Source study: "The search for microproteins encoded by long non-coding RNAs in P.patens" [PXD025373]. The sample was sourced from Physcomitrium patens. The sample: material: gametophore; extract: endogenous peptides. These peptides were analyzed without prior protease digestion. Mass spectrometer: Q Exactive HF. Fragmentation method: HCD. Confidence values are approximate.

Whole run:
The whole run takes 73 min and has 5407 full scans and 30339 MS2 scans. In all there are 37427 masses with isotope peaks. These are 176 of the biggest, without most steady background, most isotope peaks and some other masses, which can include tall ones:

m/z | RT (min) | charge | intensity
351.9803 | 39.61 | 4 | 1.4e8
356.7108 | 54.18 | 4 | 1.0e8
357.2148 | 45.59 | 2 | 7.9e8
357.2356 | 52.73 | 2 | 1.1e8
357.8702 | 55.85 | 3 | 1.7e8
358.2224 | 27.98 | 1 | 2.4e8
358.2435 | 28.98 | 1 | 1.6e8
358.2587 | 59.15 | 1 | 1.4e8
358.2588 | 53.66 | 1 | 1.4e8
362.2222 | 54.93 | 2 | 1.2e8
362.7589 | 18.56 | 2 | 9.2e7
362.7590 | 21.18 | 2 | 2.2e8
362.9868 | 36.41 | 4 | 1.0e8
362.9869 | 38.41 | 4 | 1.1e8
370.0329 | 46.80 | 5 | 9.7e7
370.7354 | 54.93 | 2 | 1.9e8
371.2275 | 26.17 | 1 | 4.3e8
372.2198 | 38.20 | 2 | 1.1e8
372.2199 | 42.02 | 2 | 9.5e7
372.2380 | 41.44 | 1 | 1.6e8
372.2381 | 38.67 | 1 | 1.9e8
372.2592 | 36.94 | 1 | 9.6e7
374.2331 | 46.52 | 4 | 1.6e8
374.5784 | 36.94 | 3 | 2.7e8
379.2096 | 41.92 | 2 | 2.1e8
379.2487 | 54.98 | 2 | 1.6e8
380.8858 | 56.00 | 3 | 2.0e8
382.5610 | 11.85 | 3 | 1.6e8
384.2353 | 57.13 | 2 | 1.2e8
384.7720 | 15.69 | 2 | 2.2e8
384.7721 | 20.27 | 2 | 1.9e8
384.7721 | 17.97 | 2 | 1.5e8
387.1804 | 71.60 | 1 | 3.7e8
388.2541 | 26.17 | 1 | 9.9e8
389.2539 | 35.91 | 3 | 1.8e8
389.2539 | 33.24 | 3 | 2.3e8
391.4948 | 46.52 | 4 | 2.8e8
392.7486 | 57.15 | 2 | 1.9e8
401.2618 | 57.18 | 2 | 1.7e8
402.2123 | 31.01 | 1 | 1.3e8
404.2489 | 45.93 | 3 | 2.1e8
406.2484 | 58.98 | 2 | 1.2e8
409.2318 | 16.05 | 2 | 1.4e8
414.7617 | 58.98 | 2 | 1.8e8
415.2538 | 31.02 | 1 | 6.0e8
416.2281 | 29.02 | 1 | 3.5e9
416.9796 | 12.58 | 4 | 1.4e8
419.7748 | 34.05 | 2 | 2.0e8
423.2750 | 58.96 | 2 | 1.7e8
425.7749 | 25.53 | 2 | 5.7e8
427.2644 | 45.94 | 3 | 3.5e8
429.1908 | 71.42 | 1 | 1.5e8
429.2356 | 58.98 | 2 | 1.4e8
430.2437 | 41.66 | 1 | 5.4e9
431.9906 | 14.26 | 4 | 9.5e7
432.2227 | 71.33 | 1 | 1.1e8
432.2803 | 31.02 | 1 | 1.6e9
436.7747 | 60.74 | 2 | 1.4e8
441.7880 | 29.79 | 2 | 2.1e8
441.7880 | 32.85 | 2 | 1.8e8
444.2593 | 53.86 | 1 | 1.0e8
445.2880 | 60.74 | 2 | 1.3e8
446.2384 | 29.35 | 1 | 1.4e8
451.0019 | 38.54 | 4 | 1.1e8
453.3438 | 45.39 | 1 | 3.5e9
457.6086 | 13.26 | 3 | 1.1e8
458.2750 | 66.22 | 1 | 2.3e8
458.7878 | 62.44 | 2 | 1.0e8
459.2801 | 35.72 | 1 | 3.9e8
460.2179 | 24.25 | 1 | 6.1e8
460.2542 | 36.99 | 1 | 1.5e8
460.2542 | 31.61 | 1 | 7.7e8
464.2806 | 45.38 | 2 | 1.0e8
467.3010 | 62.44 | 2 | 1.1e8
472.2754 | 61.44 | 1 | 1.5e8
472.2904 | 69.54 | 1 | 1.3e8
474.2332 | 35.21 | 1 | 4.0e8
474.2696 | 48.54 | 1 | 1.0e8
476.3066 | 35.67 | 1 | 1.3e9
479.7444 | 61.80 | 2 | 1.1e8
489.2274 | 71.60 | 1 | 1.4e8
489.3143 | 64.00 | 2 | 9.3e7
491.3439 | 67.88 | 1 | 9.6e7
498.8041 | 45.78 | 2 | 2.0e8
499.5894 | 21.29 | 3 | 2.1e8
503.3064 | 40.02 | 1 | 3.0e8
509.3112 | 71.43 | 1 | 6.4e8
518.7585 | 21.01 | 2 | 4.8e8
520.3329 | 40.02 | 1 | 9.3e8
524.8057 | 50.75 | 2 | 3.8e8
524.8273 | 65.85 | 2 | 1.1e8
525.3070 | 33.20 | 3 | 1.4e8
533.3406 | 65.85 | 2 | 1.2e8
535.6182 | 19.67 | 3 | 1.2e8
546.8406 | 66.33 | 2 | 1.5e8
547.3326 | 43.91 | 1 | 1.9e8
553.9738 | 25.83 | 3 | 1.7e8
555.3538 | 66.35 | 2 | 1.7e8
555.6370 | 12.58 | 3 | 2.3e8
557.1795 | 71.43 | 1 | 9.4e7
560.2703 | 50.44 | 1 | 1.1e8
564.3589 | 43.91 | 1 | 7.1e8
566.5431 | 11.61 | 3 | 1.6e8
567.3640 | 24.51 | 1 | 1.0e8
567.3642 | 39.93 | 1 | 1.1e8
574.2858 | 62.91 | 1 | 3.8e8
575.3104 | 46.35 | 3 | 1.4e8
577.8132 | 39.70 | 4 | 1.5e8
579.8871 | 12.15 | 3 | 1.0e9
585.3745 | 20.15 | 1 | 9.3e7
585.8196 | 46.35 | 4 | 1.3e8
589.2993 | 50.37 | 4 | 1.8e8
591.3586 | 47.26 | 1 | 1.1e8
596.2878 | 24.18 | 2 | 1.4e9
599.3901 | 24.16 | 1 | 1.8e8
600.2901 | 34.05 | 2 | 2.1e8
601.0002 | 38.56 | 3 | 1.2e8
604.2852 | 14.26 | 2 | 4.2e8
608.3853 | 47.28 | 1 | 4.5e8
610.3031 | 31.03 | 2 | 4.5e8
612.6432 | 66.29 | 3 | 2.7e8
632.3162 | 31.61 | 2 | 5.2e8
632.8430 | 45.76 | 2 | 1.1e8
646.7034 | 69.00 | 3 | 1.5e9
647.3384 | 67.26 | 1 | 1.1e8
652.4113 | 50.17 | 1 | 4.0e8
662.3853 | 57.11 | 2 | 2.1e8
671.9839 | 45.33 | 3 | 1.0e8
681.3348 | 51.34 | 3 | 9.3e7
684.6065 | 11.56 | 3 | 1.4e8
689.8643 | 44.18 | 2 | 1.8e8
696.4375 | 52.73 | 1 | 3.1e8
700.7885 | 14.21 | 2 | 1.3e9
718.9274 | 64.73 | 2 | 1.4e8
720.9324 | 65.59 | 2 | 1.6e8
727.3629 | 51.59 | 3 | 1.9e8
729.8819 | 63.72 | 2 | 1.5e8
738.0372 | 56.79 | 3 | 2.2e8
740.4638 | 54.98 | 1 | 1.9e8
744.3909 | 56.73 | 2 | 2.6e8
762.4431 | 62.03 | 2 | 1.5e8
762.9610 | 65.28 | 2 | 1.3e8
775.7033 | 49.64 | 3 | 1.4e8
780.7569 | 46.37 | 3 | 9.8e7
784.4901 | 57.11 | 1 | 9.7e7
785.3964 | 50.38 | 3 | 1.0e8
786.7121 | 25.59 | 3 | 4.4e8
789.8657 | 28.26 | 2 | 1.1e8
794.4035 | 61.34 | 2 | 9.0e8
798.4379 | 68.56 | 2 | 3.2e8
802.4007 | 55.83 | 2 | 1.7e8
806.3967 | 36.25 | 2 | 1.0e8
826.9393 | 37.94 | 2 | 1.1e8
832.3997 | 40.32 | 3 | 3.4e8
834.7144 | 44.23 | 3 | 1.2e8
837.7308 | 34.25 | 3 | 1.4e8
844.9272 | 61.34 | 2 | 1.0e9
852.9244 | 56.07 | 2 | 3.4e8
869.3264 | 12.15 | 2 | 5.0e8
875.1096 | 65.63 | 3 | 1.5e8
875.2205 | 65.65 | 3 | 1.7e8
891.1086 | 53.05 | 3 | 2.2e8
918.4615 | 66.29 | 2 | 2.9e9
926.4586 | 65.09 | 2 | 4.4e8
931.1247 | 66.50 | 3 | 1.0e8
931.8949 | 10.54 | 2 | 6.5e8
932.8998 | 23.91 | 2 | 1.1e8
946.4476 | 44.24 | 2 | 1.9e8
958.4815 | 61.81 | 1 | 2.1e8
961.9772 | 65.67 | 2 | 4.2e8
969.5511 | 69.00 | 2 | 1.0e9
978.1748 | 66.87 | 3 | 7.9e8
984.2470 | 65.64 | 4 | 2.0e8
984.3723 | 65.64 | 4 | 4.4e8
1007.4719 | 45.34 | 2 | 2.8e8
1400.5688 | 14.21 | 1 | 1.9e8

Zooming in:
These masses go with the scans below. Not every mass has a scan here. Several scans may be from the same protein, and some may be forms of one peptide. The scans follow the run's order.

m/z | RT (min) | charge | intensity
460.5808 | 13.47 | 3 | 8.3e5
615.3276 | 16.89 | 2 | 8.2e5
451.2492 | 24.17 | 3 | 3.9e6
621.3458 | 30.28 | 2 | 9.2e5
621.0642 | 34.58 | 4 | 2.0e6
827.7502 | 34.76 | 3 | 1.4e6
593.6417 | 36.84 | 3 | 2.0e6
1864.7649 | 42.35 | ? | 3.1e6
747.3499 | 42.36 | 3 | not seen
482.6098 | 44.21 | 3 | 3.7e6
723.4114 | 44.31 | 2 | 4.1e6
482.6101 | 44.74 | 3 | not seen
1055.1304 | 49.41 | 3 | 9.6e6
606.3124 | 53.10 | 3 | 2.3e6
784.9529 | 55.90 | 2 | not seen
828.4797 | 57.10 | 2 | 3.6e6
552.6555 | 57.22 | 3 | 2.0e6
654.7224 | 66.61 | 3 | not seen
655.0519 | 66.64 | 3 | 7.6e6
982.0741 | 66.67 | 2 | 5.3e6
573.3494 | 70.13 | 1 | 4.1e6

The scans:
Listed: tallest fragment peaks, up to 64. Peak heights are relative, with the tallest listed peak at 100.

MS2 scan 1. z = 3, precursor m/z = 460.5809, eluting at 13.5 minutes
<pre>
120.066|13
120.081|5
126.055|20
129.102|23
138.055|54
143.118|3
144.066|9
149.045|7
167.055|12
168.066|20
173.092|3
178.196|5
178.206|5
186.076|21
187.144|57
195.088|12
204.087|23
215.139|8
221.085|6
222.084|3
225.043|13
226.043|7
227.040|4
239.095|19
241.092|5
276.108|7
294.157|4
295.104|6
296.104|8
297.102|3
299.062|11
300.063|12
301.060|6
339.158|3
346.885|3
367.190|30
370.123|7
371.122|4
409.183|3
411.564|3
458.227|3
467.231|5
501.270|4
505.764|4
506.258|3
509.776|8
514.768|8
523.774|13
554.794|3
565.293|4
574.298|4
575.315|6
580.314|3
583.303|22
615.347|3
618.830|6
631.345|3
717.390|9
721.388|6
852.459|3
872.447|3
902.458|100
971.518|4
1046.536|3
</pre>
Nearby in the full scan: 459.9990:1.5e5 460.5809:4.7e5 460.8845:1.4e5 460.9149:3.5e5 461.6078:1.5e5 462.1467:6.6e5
Best hit: TIGHVDHGKTTLT
Estimated confidence: confident, 99%
Protein: Elongation factor Tu (LOC112286856, A0A2K1LBF5)
Peak assignments:
y1 120.066
a2 187.144
b2 215.139
internal GHV 294.157
internal GHVD 409.183
b10-H2O(2+) 514.768
b10(2+) 523.774
y10(2+) 554.794
b11-H2O(2+) 565.293
b11(2+) 574.298
y11(2+) 583.303
y8 872.447
y9 971.518
b10 1046.536

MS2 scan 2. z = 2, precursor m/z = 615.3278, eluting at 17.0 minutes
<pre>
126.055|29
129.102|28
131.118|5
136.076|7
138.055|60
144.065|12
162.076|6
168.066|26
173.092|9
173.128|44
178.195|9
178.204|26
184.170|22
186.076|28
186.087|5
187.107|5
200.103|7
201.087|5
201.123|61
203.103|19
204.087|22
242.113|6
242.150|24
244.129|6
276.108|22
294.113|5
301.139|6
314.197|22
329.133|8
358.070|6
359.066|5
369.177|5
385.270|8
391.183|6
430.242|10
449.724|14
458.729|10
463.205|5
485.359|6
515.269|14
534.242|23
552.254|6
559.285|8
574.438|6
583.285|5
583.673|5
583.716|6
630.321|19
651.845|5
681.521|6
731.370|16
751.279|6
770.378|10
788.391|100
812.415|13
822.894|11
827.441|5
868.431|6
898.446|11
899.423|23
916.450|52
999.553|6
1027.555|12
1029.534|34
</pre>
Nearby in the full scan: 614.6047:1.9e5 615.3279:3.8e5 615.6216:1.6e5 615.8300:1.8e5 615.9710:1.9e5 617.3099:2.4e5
Best hit: TVIQGTAERAPS
Estimated confidence: confident, 99%
Protein: Chlorophyll a-b binding protein, chloroplastic (LOC112278009, A0A2K1ICT3)
Peak assignments:
internal TA 173.092
a2 173.128
internal QG 186.087
internal AE 201.087
b2 201.123
y2 203.103
internal IQ 242.150
y4 430.242
y9-H2O(2+) 449.724
y9(2+) 458.729
y10(2+) 515.269
y5 559.285
y6 630.321
y7 731.370
y8-H2O 770.378
y8 788.391
y9-H2O 898.446
y9-NH3 899.423
y9 916.450
b10 1027.555
y10 1029.534

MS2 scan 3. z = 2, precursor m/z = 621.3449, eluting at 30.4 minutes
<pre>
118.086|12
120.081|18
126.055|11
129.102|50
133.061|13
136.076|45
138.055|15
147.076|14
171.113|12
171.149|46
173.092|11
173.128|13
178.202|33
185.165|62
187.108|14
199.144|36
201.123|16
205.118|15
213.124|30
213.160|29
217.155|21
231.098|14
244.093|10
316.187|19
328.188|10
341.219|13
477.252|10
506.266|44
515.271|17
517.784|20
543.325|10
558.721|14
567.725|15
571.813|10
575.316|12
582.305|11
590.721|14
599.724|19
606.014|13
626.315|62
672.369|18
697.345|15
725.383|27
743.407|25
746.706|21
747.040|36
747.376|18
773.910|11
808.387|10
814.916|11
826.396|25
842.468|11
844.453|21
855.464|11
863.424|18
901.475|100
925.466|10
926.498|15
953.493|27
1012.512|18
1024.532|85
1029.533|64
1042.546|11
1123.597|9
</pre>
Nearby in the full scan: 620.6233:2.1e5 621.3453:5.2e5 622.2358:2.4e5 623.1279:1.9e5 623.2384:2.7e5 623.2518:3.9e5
Best hit: VIQGTAERAPSL
Estimated confidence: confident, 99%
Protein: Chlorophyll a-b binding protein, chloroplastic (LOC112278009, A0A2K1ICT3)
Peak assignments:
a2 185.165
y2-H2O 201.123
b2 213.160
y3 316.187
b3 341.219
y10-H2O(2+) 506.266
y10(2+) 515.271
y5 543.325
y11(2+) 571.813
y6 672.369
y7 743.407
y8 844.453
b8 855.464
y9 901.475
b9 926.498
y10-NH3 1012.512
y10 1029.533

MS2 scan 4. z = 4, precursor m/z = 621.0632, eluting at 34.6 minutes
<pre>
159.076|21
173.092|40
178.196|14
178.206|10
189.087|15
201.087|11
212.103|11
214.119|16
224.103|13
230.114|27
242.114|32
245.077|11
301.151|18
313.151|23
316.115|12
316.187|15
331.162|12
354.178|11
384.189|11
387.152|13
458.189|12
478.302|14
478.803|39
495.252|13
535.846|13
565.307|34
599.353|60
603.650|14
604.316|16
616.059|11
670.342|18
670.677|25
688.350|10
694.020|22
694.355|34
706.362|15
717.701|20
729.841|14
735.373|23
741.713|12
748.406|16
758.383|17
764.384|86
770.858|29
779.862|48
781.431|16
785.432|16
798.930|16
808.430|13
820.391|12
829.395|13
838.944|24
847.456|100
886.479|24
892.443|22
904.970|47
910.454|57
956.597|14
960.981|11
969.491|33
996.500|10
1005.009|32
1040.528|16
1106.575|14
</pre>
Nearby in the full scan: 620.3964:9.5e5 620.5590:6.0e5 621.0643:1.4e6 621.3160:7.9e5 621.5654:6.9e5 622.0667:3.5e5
Best hit: ATSAAAAEDPTSSKAHVTWPKQLN
Estimated confidence: confident, 99%
Protein: Serine hydroxymethyltransferase (LOC112289599, A0A2K1L9Z2)
Peak assignments:
internal SA 159.076
b2 173.092
internal TS 189.087
internal AE 201.087
internal SAA-H2O 212.103
internal AAA 214.119
internal SAA 230.114
b3-H2O 242.114
internal ED 245.077
internal SAAA 301.151
b4-H2O 313.151
internal AED 316.115
b4 331.162
b5-H2O 384.189
internal AAED 387.152
y15(3+) 565.307
y5 599.353
y16(3+) 603.650
y18(3+) 670.342
y18(3+)+i 670.677
y19(3+) 694.020
y19(3+)+i 694.355
y20(3+) 717.701
y13(2+) 748.406
y6 785.432
y14(2+) 798.930
y15-NH3(2+) 838.944
y15(2+) 847.456
y7 886.479
y16(2+) 904.970
y17-NH3(2+) 960.981
y17(2+) 969.491
y18-NH3(2+) 996.500
y18(2+) 1005.009
y19(2+) 1040.528

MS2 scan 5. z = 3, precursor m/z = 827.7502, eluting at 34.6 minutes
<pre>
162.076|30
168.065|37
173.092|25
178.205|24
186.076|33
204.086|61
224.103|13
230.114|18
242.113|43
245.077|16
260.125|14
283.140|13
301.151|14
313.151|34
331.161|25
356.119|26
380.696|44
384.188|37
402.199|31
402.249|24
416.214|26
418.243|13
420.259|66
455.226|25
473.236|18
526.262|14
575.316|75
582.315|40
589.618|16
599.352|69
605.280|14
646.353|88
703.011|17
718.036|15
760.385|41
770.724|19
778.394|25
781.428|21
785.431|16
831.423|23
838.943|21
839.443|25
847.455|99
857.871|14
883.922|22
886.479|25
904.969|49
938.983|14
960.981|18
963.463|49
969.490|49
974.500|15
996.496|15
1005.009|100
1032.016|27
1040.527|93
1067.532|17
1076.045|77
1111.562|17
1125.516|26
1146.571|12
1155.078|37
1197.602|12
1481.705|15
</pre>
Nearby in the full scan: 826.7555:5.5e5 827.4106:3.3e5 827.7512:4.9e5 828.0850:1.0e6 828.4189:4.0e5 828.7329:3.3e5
The same neutral mass as scan 4, at another charge and at about the same time. Shared peaks include scan 4's y5, y6, y7, y15(2+), y16(2+), y17(2+), y18(2+) and y19(2+).
Best hit: ATSAAAAEDPTSSKAHVTWPKQLN
Estimated confidence: probable, 90%
Protein: Serine hydroxymethyltransferase (LOC112289599, A0A2K1L9Z2)
Peak assignments:
b2 173.092
internal SAA 230.114
b3-H2O 242.113
internal ED 245.077
b3 260.125
internal SAAA 301.151
b4-H2O 313.151
b4 331.161
b5-H2O 384.188
b5 402.199
b6-H2O 455.226
b6 473.236
b7-H2O 526.262
y5 599.352
y6 785.431
y15-NH3(2+) 838.943
y15-NH3(2+)+i 839.443
y15(2+) 847.455
y7 886.479
y16(2+) 904.969
y17-NH3(2+) 960.981
y17(2+) 969.490
y18-NH3(2+) 996.496
y18(2+) 1005.009
y19-NH3(2+) 1032.016
y19(2+) 1040.527
y20-NH3(2+) 1067.532
y20(2+) 1076.045
y21(2+) 1111.562
y22-NH3(2+) 1146.571
y22(2+) 1155.078

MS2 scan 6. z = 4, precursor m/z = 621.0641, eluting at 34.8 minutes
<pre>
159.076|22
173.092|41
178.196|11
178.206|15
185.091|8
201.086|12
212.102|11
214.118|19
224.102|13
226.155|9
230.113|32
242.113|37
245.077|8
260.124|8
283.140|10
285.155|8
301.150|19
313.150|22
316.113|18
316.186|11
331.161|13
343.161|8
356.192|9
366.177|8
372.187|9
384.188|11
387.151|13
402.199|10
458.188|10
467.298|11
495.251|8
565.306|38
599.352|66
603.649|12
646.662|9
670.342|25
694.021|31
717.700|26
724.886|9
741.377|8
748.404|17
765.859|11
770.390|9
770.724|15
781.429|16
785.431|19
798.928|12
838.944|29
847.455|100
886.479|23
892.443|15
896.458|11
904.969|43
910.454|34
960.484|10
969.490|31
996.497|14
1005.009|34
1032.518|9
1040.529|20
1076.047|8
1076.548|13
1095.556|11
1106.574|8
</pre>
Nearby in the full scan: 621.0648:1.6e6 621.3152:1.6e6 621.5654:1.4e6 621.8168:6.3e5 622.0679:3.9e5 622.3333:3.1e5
Same neutral mass as scan 5, at another charge and at about the same time. Shared peaks include that scan's y6, y7, y15(2+), y16(2+), y17(2+), y18(2+), y19(2+) and y20(2+).
Best hit: ATSAAAAEDPTSSKAHVTWPKQLN
Estimated confidence: confident, 99%
Protein: Serine hydroxymethyltransferase (LOC112289599, A0A2K1L9Z2)
Peak assignments:
internal SA 159.076
b2 173.092
internal AE 201.086
internal SAA-H2O 212.102
internal AAA 214.118
internal PK 226.155
internal SAA 230.113
b3-H2O 242.113
internal ED 245.077
b3 260.124
internal AAAA 285.155
internal SAAA 301.150
b4-H2O 313.150
internal AED 316.113
b4 331.161
internal AAAE 343.161
y3-H2O 356.192
b5-H2O 384.188
internal AAED 387.151
b5 402.199
internal PKQL 467.298
y15(3+) 565.306
y5 599.352
y16(3+) 603.649
y17(3+) 646.662
y18(3+) 670.342
y19(3+) 694.021
y20(3+) 717.700
y21(3+) 741.377
y13(2+) 748.404
y22(3+) 770.390
y22(3+)+i 770.724
y6 785.431
y14(2+) 798.928
y15-NH3(2+) 838.944
y15(2+) 847.455
y7 886.479
y16-NH3(2+) 896.458
y16(2+) 904.969
y17-H2O(2+) 960.484
y17(2+) 969.490
y18-NH3(2+) 996.497
y18(2+) 1005.009
y19(2+) 1040.529
y20(2+) 1076.047
y20(2+)+i 1076.548

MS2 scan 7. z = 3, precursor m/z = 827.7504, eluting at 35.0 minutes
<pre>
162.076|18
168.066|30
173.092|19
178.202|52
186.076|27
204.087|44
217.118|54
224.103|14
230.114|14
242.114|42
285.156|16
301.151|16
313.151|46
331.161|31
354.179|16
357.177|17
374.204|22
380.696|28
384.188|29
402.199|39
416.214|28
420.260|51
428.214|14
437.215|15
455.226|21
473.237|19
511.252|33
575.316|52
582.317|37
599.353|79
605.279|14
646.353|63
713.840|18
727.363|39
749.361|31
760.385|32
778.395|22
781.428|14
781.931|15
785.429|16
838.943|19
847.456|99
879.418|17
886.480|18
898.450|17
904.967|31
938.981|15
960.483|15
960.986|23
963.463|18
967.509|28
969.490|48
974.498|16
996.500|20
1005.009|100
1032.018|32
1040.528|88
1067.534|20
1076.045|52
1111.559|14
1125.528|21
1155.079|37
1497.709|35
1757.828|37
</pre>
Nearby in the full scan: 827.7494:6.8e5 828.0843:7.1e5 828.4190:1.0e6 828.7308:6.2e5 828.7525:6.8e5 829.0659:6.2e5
Same precursor as scan 5 and at about the same time. The peaks in common include scan 5's y15(2+), y16(2+), y17(2+), y18(2+), y19(2+), y20(2+), y21(2+) and y22(2+).
Best hit: ATSAAAAEDPTSSKAHVTWPKQLN
Estimated confidence: confident, 99%
Protein: Serine hydroxymethyltransferase (LOC112289599, A0A2K1L9Z2)
Peak assignments:
b2 173.092
internal SAA 230.114
b3-H2O 242.114
internal AAAA 285.156
internal SAAA 301.151
b4-H2O 313.151
b4 331.161
y3-NH3 357.177
y3 374.204
b5-H2O 384.188
b5 402.199
b6-H2O 455.226
b6 473.237
y5 599.353
y6 785.429
y15-NH3(2+) 838.943
y15(2+) 847.456
y7 886.480
y16(2+) 904.967
y17-H2O(2+) 960.483
y17-NH3(2+) 960.986
y17(2+) 969.490
y18-NH3(2+) 996.500
y18(2+) 1005.009
y19-NH3(2+) 1032.018
y19(2+) 1040.528
y20-NH3(2+) 1067.534
y20(2+) 1076.045
y21(2+) 1111.559
y22(2+) 1155.079

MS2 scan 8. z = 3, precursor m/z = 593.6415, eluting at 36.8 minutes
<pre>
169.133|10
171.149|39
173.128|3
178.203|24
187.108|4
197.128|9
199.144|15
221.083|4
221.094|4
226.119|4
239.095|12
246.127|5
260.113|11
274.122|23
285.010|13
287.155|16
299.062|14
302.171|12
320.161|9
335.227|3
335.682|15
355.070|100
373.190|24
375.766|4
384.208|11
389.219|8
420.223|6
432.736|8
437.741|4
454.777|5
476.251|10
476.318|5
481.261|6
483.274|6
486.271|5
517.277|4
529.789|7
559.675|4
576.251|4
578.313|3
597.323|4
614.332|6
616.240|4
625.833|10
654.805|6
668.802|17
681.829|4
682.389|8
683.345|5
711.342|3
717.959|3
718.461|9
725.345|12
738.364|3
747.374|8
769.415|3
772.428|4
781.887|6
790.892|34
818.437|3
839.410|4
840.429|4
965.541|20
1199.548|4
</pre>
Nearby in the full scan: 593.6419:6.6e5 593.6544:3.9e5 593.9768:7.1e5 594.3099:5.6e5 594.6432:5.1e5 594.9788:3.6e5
Best hit: VVSGADGPMPQTKEHIL
Estimated confidence: probable, 90%
Protein: Elongation factor Tu (LOC112286856, A0A2K1LBF5)
Peak assignments:
a2 171.149
b2 199.144
y8(2+) 483.274
y10(2+) 597.323
y11(2+) 625.833
b8 683.345
y14-H2O(2+) 738.364
y14(2+) 747.374
y15-H2O(2+) 781.887
y15(2+) 790.892
y16(2+) 840.429
y8 965.541

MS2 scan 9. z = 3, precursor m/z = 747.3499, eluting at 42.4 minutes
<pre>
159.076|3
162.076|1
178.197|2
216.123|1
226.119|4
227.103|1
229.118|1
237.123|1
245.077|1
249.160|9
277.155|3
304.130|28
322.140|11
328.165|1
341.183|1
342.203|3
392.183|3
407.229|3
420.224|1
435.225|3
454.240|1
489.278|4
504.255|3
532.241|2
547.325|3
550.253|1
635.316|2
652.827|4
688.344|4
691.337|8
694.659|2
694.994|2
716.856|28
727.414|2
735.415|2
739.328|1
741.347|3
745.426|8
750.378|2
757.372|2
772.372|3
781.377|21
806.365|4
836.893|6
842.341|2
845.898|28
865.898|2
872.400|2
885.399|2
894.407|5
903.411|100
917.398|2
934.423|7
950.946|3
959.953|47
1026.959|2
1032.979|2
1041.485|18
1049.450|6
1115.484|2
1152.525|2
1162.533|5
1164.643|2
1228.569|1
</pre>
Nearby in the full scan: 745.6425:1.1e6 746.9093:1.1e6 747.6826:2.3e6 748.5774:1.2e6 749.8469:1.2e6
Best hit: TGYIDGDVWIWSIPSVTTDD
Estimated confidence: unlikely, 35%
Other candidates: ASYNPNDSVLDGSSLPSSKGGST (unlikely, 10%); other (possible, 55%)
Protein: Uncharacterized protein (PHYPA_001757, A0A2K1LBD1), if the peptide is right
Peak assignments (first sequence):
b2 159.076
b3-H2O 304.130
b3 322.140
a4 407.229
b4 435.225
b5-H2O 532.241
b5 550.253
y18(3+) 694.659
y18(3+)+i 694.994
precursor-H2O(3+) 741.347

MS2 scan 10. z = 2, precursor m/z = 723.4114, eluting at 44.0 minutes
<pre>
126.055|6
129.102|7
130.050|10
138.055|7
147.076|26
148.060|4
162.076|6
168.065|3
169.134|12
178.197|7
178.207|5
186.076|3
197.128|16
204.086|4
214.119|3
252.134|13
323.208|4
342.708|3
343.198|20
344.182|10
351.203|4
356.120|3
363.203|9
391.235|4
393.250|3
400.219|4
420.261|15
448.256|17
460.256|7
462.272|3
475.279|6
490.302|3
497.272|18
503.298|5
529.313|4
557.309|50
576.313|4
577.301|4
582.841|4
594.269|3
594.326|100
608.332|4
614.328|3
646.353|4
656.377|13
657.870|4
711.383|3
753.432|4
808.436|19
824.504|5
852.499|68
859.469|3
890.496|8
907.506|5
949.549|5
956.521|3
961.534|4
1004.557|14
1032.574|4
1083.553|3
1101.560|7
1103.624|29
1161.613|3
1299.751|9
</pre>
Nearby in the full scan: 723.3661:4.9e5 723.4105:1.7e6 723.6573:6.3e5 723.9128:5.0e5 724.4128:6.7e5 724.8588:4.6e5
Best hit: VPVPPPPPAPPGPVQ
Estimated confidence: confident, 99%
Protein: Wbp11/ELF5/Saf1 N-terminal domain-containing protein (LOC112280917, A0A2K1KLL8)
Peak assignments:
y1-NH3 130.050
y1 147.076
a2 169.134
b2 197.128
internal PPG 252.134
y3 343.198
internal PGPV 351.203
internal PPPA 363.203
internal PVPP 391.235
b4 393.250
y4 400.219
internal PPGPV 448.256
internal PPPPA 460.256
b5 490.302
y5 497.272
internal PPPPPA 557.309
y6-NH3 577.301
y6 594.326
a9 824.504
b9 852.499
y9 859.469
b10 949.549
y10 956.521
b12 1103.624
b14 1299.751

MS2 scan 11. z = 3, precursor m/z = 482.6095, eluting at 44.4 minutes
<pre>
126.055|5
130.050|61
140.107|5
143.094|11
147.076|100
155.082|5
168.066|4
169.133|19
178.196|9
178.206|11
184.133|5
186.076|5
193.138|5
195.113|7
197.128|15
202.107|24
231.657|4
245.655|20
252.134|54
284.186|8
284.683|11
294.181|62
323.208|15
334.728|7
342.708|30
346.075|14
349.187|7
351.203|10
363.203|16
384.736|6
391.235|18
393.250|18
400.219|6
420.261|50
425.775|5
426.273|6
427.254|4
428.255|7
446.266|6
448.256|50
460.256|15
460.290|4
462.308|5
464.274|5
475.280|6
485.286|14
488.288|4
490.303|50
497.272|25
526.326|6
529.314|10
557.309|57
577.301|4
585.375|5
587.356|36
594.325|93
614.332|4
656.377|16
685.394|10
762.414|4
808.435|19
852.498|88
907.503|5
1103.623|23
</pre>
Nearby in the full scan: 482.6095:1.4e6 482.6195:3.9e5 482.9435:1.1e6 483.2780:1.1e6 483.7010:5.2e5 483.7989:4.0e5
The same neutral mass as scan 10, at another charge and at about the same time. Shared peaks include that scan's b4, b5, b9, b12, y1, y4, y5 and y6.
Best hit: VPVPPPPPAPPGPVQ
Estimated confidence: probable, 95%
Protein: Wbp11/ELF5/Saf1 N-terminal domain-containing protein (LOC112280917, A0A2K1KLL8)
Peak assignments:
y1-NH3 130.050
y1 147.076
internal PG 155.082
a2 169.133
internal PP 195.113
b2 197.128
internal PPG 252.134
internal PVP 294.181
internal PPGP 349.187
internal PGPV 351.203
internal PPPA 363.203
internal PVPP 391.235
b4 393.250
y4 400.219
internal PPGPV 448.256
internal PPPPA 460.256
a5 462.308
internal PVPPP 488.288
b5 490.303
y5 497.272
internal PPPPPA 557.309
y6-NH3 577.301
b6 587.356
y6 594.325
y8 762.414
b9 852.498
b12 1103.623

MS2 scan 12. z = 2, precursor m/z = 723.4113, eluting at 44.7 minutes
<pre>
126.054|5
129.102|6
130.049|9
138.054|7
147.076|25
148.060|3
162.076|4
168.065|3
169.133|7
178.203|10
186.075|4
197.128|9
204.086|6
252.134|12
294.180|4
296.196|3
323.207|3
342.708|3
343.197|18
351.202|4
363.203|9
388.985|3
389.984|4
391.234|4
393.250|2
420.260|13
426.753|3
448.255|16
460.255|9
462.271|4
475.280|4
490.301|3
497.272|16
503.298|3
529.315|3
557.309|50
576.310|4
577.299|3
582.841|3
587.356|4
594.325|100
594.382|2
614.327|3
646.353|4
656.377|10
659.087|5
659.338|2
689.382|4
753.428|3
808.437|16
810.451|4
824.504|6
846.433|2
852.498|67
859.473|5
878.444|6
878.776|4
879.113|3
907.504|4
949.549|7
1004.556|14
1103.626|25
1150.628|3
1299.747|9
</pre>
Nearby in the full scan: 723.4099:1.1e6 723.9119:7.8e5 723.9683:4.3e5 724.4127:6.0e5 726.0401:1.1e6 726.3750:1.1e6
Same precursor as scan 10. Shared peaks include that scan's b10, b12, b14, y1, y3, y5, y6 and y9.
Best hit: VPVPPPPPAPPGPVQ
Estimated confidence: confident, 99%
Protein: Wbp11/ELF5/Saf1 N-terminal domain-containing protein (LOC112280917, A0A2K1KLL8)
Peak assignments:
y1-NH3 130.049
y1 147.076
a2 169.133
b2 197.128
internal PPG 252.134
internal PVP 294.180
b3 296.196
y3 343.197
internal PGPV 351.202
internal PPPA 363.203
internal PVPP 391.234
b4 393.250
internal PPGPV 448.255
internal PPPPA 460.255
b5 490.301
y5 497.272
internal PPPPPA 557.309
y6-NH3 577.299
b6 587.356
y6 594.325
a9 824.504
b9 852.498
y9 859.473
b10 949.549
b12 1103.626
y12 1150.628
b14 1299.747

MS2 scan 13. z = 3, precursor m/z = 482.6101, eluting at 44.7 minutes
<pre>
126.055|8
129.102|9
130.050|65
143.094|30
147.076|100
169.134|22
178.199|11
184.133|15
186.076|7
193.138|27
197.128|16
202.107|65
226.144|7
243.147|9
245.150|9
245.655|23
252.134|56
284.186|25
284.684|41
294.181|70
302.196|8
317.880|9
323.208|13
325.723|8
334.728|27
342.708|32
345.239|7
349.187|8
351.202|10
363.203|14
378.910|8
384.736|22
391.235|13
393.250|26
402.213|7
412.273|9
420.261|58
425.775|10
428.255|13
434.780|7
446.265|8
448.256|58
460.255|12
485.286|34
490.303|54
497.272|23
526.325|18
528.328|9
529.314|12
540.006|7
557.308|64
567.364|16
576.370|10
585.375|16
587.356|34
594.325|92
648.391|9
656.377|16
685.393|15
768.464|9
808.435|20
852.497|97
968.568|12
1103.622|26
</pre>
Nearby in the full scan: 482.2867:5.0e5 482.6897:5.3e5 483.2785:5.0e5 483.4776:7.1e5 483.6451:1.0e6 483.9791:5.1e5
The same neutral mass as scan 10, at another charge. Shared peaks include scan 10's b2, b4, b5, b9, b12, y1, y5 and y6.
Best hit: VPVPPPPPAPPGPVQ
Estimated confidence: confident, 98%
Protein: Wbp11/ELF5/Saf1 N-terminal domain-containing protein (LOC112280917, A0A2K1KLL8)
Peak assignments:
y1-NH3 130.050
y1 147.076
a2 169.134
b2 197.128
internal PPG 252.134
internal PVP 294.181
internal PPGP 349.187
internal PGPV 351.202
internal PPPA 363.203
internal PVPP 391.235
b4 393.250
internal PPGPV 448.256
internal PPPPA 460.255
b5 490.303
y5 497.272
internal PPPPPA 557.308
b6 587.356
y6 594.325
b9 852.497
b12 1103.622

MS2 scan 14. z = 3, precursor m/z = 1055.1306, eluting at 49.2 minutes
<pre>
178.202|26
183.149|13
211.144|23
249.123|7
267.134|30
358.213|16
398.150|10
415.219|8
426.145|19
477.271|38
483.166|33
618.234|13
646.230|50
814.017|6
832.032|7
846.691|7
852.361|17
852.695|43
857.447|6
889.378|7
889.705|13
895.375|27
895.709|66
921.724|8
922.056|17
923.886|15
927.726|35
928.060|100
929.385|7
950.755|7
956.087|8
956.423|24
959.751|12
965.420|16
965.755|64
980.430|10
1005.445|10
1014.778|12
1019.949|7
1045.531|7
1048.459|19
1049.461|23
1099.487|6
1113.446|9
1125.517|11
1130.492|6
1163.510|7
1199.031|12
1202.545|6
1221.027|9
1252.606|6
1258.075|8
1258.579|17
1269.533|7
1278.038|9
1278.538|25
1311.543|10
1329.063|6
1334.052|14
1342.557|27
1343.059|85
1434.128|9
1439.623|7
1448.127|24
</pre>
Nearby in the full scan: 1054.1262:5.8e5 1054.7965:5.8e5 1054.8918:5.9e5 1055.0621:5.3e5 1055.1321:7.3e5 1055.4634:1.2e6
Best hit: no peptide assigned

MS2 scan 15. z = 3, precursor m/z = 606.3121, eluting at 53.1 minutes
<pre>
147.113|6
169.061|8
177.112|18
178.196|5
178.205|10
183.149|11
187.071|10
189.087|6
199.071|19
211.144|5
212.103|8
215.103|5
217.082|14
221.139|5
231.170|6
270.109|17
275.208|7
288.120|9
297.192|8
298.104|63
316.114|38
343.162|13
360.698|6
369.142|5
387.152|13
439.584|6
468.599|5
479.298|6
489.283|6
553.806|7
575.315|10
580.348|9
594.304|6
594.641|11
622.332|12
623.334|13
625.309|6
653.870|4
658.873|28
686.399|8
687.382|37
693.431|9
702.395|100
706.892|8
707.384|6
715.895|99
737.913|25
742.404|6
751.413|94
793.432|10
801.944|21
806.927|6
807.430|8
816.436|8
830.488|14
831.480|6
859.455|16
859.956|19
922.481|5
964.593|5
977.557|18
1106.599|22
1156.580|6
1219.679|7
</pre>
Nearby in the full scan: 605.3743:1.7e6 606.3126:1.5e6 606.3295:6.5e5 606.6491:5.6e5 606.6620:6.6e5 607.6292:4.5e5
Best hit: (ac)-GSEAGGPIEFHITGFKK
Estimated confidence: confident, 99%
Protein: Pyrrolidone-carboxylate peptidase (LOC112285792, A0A2K1K699)
Peak assignments:
y1 147.113
b2-H2O 169.061
internal PI-CO 183.149
b2 187.071
internal SE-CO 189.087
internal SE-H2O 199.071
internal PI 211.144
internal GGP 212.103
internal SE 217.082
y2 275.208
a3 288.120
b3-H2O 298.104
b3 316.114
b4-H2O 369.142
b4 387.152
y4 479.298
y8(2+) 489.283
y9(2+) 553.806
y5 580.348
y11(2+) 658.873
y12(2+) 687.382
y6 693.431
y13-H2O(2+) 706.892
y13-NH3(2+) 707.384
y13(2+) 715.895
y14-H2O(2+) 742.404
y14(2+) 751.413
y15-H2O(2+) 806.927
y15-H2O(2+)+i 807.430
y7 830.488
y16(2+) 859.455
y16(2+)+i 859.956
y8 977.557
y9 1106.599
y10 1219.679

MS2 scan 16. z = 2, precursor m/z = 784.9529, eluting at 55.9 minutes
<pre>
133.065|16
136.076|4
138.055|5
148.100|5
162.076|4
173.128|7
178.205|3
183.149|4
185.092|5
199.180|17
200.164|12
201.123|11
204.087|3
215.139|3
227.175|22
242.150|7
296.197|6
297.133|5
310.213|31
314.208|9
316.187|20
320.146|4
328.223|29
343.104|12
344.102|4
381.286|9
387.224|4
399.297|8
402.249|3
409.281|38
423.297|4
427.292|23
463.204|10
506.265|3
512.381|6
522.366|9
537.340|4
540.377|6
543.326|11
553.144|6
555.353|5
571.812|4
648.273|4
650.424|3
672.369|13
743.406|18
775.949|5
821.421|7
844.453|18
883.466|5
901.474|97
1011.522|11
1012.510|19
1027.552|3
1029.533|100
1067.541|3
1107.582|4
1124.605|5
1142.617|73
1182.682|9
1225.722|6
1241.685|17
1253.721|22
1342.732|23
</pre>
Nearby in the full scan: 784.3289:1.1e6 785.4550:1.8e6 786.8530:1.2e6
Against scan 3, the neutral mass is about 327.22 Da heavier. Shared peaks include scan 3's y3, y5, y6, y7, y8, y9, y10 and y11(2+). Shifted by that mass: scan 3's b2 to 540.377 (b5 here), b8 to 1182.682 (b11 here), b9 to 1253.721 (b12 here).
Best hit: LLTVIQGTAERAPSL
Estimated confidence: confident, 99%
Protein: Chlorophyll a-b binding protein, chloroplastic (LOC112278009, A0A2K1ICT3)
Peak assignments:
internal PS 185.092
a2 199.180
y2-H2O 201.123
internal LT 215.139
b2 227.175
internal IQ 242.150
internal LTV-H2O 296.197
b3-H2O 310.213
internal LTV 314.208
y3 316.187
b3 328.223
y4 387.224
a4 399.297
b4-H2O 409.281
b4 427.292
y10-H2O(2+) 506.265
a5 512.381
b5-H2O 522.366
b5 540.377
y5 543.326
y11(2+) 571.812
b6-H2O 650.424
y6 672.369
y7 743.406
precursor-H2O(2+) 775.949
y8 844.453
y9-H2O 883.466
y9 901.474
y10-H2O 1011.522
y10-NH3 1012.510
y10 1029.533
y11-H2O 1124.605
y11 1142.617
b11 1182.682
a12 1225.722
y12 1241.685
b12 1253.721
y13 1342.732

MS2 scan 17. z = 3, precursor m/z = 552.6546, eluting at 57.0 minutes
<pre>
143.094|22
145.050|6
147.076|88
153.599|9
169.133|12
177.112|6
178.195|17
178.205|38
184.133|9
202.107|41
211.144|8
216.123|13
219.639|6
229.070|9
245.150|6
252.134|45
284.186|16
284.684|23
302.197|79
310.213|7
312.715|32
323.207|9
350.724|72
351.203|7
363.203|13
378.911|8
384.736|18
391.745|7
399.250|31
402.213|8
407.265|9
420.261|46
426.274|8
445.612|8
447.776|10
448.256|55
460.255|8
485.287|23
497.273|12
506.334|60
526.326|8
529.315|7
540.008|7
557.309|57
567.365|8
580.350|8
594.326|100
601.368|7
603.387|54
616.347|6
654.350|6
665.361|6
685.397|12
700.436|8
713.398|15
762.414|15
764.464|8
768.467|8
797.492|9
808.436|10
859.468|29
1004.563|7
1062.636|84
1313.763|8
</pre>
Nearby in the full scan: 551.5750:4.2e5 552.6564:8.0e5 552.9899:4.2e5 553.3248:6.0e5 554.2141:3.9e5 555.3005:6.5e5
Compared with scan 13, the neutral mass is about 210.13 Da heavier. Shared peaks include scan 13's y1, y5 and y6. Shifted by that mass: scan 13's b2 to 407.265 (b4 here), b4 to 603.387 (b6 here), b5 to 700.436 (b7 here), b6 to 797.492 (b8 here), b9 to 1062.636 (b11 here).
Best hit: LPVPVPPPPPAPPGPVQ
Estimated confidence: confident, 99%
Protein: Wbp11/ELF5/Saf1 N-terminal domain-containing protein (LOC112280917, A0A2K1KLL8)
Peak assignments:
y1 147.076
b2 211.144
internal PPG 252.134
b3 310.213
internal PGPV 351.203
internal PPPA 363.203
b4 407.265
internal PPGPV 448.256
internal PPPPA 460.255
y5 497.273
b5 506.334
internal PPPPPA 557.309
y6 594.326
b6 603.387
y7 665.361
b7 700.436
y8 762.414
b8 797.492
y9 859.468
b11 1062.636
b14 1313.763

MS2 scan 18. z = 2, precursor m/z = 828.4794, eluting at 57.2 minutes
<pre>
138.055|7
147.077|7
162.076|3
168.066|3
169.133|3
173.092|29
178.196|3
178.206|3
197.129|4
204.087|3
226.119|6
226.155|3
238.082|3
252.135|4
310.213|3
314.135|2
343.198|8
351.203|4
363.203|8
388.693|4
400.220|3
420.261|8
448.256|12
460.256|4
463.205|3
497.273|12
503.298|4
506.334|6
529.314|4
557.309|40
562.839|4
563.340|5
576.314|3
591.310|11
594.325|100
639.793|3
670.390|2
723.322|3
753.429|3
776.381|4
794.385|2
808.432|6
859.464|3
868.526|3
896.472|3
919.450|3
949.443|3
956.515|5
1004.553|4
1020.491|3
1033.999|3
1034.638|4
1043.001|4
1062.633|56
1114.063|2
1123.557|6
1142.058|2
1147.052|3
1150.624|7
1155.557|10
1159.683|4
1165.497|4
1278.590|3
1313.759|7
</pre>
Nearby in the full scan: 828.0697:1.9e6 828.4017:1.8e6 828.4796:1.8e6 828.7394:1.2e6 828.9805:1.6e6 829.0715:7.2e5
Same neutral mass as scan 17, in a different charge state and at about the same time. The peaks in common include scan 17's b3, b5, b11, b14, y1, y5, y6 and y9.
Best hit: LPVPVPPPPPAPPGPVQ
Estimated confidence: confident, 99%
Protein: Wbp11/ELF5/Saf1 N-terminal domain-containing protein (LOC112280917, A0A2K1KLL8)
Peak assignments:
y1 147.077
internal PV-CO 169.133
internal PV 197.129
internal PPG 252.135
b3 310.213
y3 343.198
internal PGPV 351.203
internal PPPA 363.203
y4 400.220
internal PPGPV 448.256
internal PPPPA 460.256
y5 497.273
b5 506.334
internal PPPPPA 557.309
y6 594.325
y9 859.464
y10 956.515
a11 1034.638
b11 1062.633
y12 1150.624
b12 1159.683
b14 1313.759
Probable second peptide in the scan: TPDYQTKDTDILAAFRM(ox)TPQPG (3+, m/z 828.07): y2 173.092, b3 314.135, y9 1020.491, b10 1165.497, b11 1278.590

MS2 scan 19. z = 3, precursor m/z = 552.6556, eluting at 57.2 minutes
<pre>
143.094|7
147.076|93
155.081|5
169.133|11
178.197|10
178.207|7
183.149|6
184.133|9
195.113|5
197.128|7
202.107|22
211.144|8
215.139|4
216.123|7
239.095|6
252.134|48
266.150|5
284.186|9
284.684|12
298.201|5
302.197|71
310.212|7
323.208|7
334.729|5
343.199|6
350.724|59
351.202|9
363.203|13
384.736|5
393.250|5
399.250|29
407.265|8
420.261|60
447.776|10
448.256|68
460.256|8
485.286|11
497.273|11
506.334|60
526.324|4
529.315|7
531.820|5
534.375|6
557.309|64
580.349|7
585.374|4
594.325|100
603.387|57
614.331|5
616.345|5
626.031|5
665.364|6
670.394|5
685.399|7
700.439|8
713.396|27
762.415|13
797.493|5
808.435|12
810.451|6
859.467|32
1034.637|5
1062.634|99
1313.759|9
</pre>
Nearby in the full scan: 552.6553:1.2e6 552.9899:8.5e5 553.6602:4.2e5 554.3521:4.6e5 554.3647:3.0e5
The same neutral mass as scan 18, in a different charge state and at about the same time. Shared peaks include that scan's b5, b11, b14, y1, y3, y5, y6 and y9.
Best hit: LPVPVPPPPPAPPGPVQ
Estimated confidence: confident, 98%
Protein: Wbp11/ELF5/Saf1 N-terminal domain-containing protein (LOC112280917, A0A2K1KLL8)
Peak assignments:
y1 147.076
internal PG 155.081
internal PV-CO 169.133
a2 183.149
internal PP 195.113
internal PV 197.128
b2 211.144
internal PPG 252.134
internal PPA 266.150
b3 310.212
y3 343.199
internal PGPV 351.202
internal PPPA 363.203
internal PVPV 393.250
b4 407.265
internal PPGPV 448.256
internal PPPPA 460.256
y5 497.273
b5 506.334
internal PPPPPA 557.309
b6-H2O 585.374
y6 594.325
b6 603.387
y7 665.364
b7 700.439
y8 762.415
b8 797.493
y9 859.467
a11 1034.637
b11 1062.634
b14 1313.759

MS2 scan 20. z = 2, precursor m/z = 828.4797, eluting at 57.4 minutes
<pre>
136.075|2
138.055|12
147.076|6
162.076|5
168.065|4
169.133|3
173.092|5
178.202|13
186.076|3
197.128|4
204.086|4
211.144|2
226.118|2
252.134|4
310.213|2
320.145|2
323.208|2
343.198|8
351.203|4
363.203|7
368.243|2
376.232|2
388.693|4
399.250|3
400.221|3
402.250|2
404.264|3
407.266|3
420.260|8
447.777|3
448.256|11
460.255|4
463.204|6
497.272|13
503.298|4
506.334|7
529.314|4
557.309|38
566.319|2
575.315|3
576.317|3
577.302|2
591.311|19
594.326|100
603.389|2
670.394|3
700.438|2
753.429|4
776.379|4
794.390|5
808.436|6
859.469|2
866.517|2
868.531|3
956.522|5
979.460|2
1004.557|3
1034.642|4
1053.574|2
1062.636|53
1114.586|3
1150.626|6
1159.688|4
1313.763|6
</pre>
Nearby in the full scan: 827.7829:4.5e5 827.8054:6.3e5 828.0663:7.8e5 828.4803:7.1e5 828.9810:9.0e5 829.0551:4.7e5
The same neutral mass as scan 19, at another charge and at about the same time. Shared peaks include scan 19's b7, b11, b14, y1, y3, y5, y6 and y9.
Best hit: LPVPVPPPPPAPPGPVQ
Estimated confidence: confident, 99%
Protein: Wbp11/ELF5/Saf1 N-terminal domain-containing protein (LOC112280917, A0A2K1KLL8)
Peak assignments:
y1 147.076
internal PV-CO 169.133
internal PV 197.128
b2 211.144
internal PPG 252.134
b3 310.213
y3 343.198
internal PGPV 351.203
internal PPPA 363.203
y4 400.221
b4 407.266
internal PPGPV 448.256
internal PPPPA 460.255
y5 497.272
b5 506.334
internal PPPPPA 557.309
y6-NH3 577.302
y6 594.326
b6 603.389
b7 700.438
y9 859.469
y10 956.522
a11 1034.642
y11 1053.574
b11 1062.636
y12 1150.626
b12 1159.688
b14 1313.763

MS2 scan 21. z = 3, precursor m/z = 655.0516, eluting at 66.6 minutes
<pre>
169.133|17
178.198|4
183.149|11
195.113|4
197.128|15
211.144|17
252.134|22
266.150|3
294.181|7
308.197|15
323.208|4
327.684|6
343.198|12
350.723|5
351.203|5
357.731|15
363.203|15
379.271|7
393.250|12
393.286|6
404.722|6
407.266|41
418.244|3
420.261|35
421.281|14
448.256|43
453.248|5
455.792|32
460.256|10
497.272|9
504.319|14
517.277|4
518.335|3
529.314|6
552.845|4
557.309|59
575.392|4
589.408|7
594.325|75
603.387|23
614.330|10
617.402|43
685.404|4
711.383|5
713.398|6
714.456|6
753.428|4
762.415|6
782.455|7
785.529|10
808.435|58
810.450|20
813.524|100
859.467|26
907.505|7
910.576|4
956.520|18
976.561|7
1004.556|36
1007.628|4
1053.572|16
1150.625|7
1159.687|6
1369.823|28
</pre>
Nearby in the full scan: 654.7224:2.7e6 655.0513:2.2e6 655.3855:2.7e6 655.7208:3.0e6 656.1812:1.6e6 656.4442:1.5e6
Against scan 19, the neutral mass is about 307.19 Da heavier. Recurring here: that scan's y3, y5, y6, y8 and y9. Moved by the same mass: scan 19's b2 to 518.335 (b5 here), b3 to 617.402 (b6 here), b4 to 714.456 (b7 here), b5 to 813.524 (b8 here), b6 to 910.576 (b9 here).
Best hit: PLPLPVPVPPPPPAPPGPVQ
Estimated confidence: confident, 99%
Protein: Wbp11/ELF5/Saf1 N-terminal domain-containing protein (LOC112280917, A0A2K1KLL8)
Peak assignments:
internal PV-CO 169.133
a2 183.149
internal PP 195.113
internal PV 197.128
b2 211.144
internal PPG 252.134
internal PPA 266.150
internal PVP 294.181
b3 308.197
y3 343.198
internal PGPV 351.203
internal PPPA 363.203
internal PVPV 393.250
a4 393.286
internal PLPV 407.266
b4 421.281
internal PPGPV 448.256
internal PPPPA 460.256
y5 497.272
internal PLPVP 504.319
internal PPAPPG 517.277
b5 518.335
internal PPPPPA 557.309
a6 589.408
y6 594.325
internal PLPVPV 603.387
b6 617.402
b7 714.456
y8 762.415
a8 785.529
b8 813.524
y9 859.467
b9 910.576
y10 956.520
b10 1007.628
y11 1053.572
y12 1150.625
b14 1369.823

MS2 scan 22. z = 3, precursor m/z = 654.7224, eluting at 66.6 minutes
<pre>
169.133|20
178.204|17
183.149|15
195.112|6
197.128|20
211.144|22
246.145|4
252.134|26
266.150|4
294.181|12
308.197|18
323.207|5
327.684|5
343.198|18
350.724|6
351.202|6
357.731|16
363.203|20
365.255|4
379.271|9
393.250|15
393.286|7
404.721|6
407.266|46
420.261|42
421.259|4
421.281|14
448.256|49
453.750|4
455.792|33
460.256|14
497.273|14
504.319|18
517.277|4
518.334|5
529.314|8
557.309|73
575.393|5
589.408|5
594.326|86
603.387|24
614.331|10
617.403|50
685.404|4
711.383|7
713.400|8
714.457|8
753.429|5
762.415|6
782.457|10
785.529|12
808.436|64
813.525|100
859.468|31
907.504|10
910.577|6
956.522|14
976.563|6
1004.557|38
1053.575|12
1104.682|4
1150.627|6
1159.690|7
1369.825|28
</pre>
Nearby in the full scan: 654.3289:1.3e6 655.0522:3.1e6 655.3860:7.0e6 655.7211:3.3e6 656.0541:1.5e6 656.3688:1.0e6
Relative to scan 21, the neutral mass is about 0.99 Da lighter. Shared peaks include scan 21's b3, b4, b5, b6, b7, b8, b9 and b14.
Best hit: PLPLPVPVPPPPPAPPGPVQ-(amid)
Estimated confidence: confident, 99%
Protein: Wbp11/ELF5/Saf1 N-terminal domain-containing protein (LOC112280917, A0A2K1KLL8)
Peak assignments:
a2 183.149
b2 211.144
internal PPG 252.134
internal PPA 266.150
internal PVP 294.181
b3 308.197
internal PGPV 351.202
internal PPPA 363.203
internal PVPV 393.250
a4 393.286
internal PLPV 407.266
b4 421.281
internal PPGPV 448.256
internal PPPPA 460.256
internal PLPVP 504.319
internal PPAPPG 517.277
b5 518.334
internal PPPPPA 557.309
a6 589.408
internal PLPVPV 603.387
b6 617.403
b7 714.457
a8 785.529
b8 813.525
b9 910.577
b11 1104.682
b14 1369.825

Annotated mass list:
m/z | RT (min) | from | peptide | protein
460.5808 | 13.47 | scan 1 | TIGHVDHGKTTLT | Elongation factor Tu (A0A2K1LBF5)
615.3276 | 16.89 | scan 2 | TVIQGTAERAPS | Chlorophyll a-b binding protein, chloroplastic (A0A2K1ICT3)
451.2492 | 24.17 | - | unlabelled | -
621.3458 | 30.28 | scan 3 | VIQGTAERAPSL | Chlorophyll a-b binding protein, chloroplastic (A0A2K1ICT3)
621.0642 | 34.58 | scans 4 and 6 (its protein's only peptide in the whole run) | ATSAAAAEDPTSSKAHVTWPKQLN | Serine hydroxymethyltransferase (A0A2K1L9Z2) (rests on one peptide)
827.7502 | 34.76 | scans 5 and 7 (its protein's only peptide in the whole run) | ATSAAAAEDPTSSKAHVTWPKQLN | Serine hydroxymethyltransferase (A0A2K1L9Z2) (rests on one peptide)
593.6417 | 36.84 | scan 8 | VVSGADGPMPQTKEHIL | Elongation factor Tu (A0A2K1LBF5)
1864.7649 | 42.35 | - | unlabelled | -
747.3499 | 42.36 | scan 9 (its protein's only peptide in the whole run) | TGYIDGDVWIWSIPSVTTDD (only a guess) | Uncharacterized protein (A0A2K1LBD1), if the peptide is right (rests on one peptide)
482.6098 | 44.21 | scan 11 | VPVPPPPPAPPGPVQ | Wbp11/ELF5/Saf1 N-terminal domain-containing protein (A0A2K1KLL8)
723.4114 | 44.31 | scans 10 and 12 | VPVPPPPPAPPGPVQ | Wbp11/ELF5/Saf1 N-terminal domain-containing protein (A0A2K1KLL8)
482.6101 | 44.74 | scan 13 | VPVPPPPPAPPGPVQ | Wbp11/ELF5/Saf1 N-terminal domain-containing protein (A0A2K1KLL8)
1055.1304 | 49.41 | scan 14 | unlabelled | -
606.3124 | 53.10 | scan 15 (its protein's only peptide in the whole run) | (ac)-GSEAGGPIEFHITGFKK | Pyrrolidone-carboxylate peptidase (A0A2K1K699) (rests on one peptide)
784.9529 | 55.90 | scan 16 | LLTVIQGTAERAPSL | Chlorophyll a-b binding protein, chloroplastic (A0A2K1ICT3)
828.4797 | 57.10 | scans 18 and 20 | LPVPVPPPPPAPPGPVQ | Wbp11/ELF5/Saf1 N-terminal domain-containing protein (A0A2K1KLL8)
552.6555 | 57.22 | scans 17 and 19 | LPVPVPPPPPAPPGPVQ | Wbp11/ELF5/Saf1 N-terminal domain-containing protein (A0A2K1KLL8)
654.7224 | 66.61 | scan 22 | PLPLPVPVPPPPPAPPGPVQ-(amid) | Wbp11/ELF5/Saf1 N-terminal domain-containing protein (A0A2K1KLL8)
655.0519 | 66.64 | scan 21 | PLPLPVPVPPPPPAPPGPVQ | Wbp11/ELF5/Saf1 N-terminal domain-containing protein (A0A2K1KLL8)
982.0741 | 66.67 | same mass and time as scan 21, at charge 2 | PLPLPVPVPPPPPAPPGPVQ | Wbp11/ELF5/Saf1 N-terminal domain-containing protein (A0A2K1KLL8)
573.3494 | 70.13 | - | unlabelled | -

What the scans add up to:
- Scans 1 and 8: 2 peptides of Elongation factor Tu (LOC112286856, A0A2K1LBF5). These scans cover residues 81-93 and 169-185 of its 475 residues.
- Scans 2, 3 and 16: 3 peptides of Chlorophyll a-b binding protein, chloroplastic (LOC112278009, A0A2K1ICT3). These scans cover residues 283-297 of its 297 residues.
- Scans 10, 11, 12, 13, 17, 18, 19, 20, 21 and 22: 3 peptides of Wbp11/ELF5/Saf1 N-terminal domain-containing protein (LOC112280917, A0A2K1KLL8). These scans cover residues 206-225 of its 577 residues.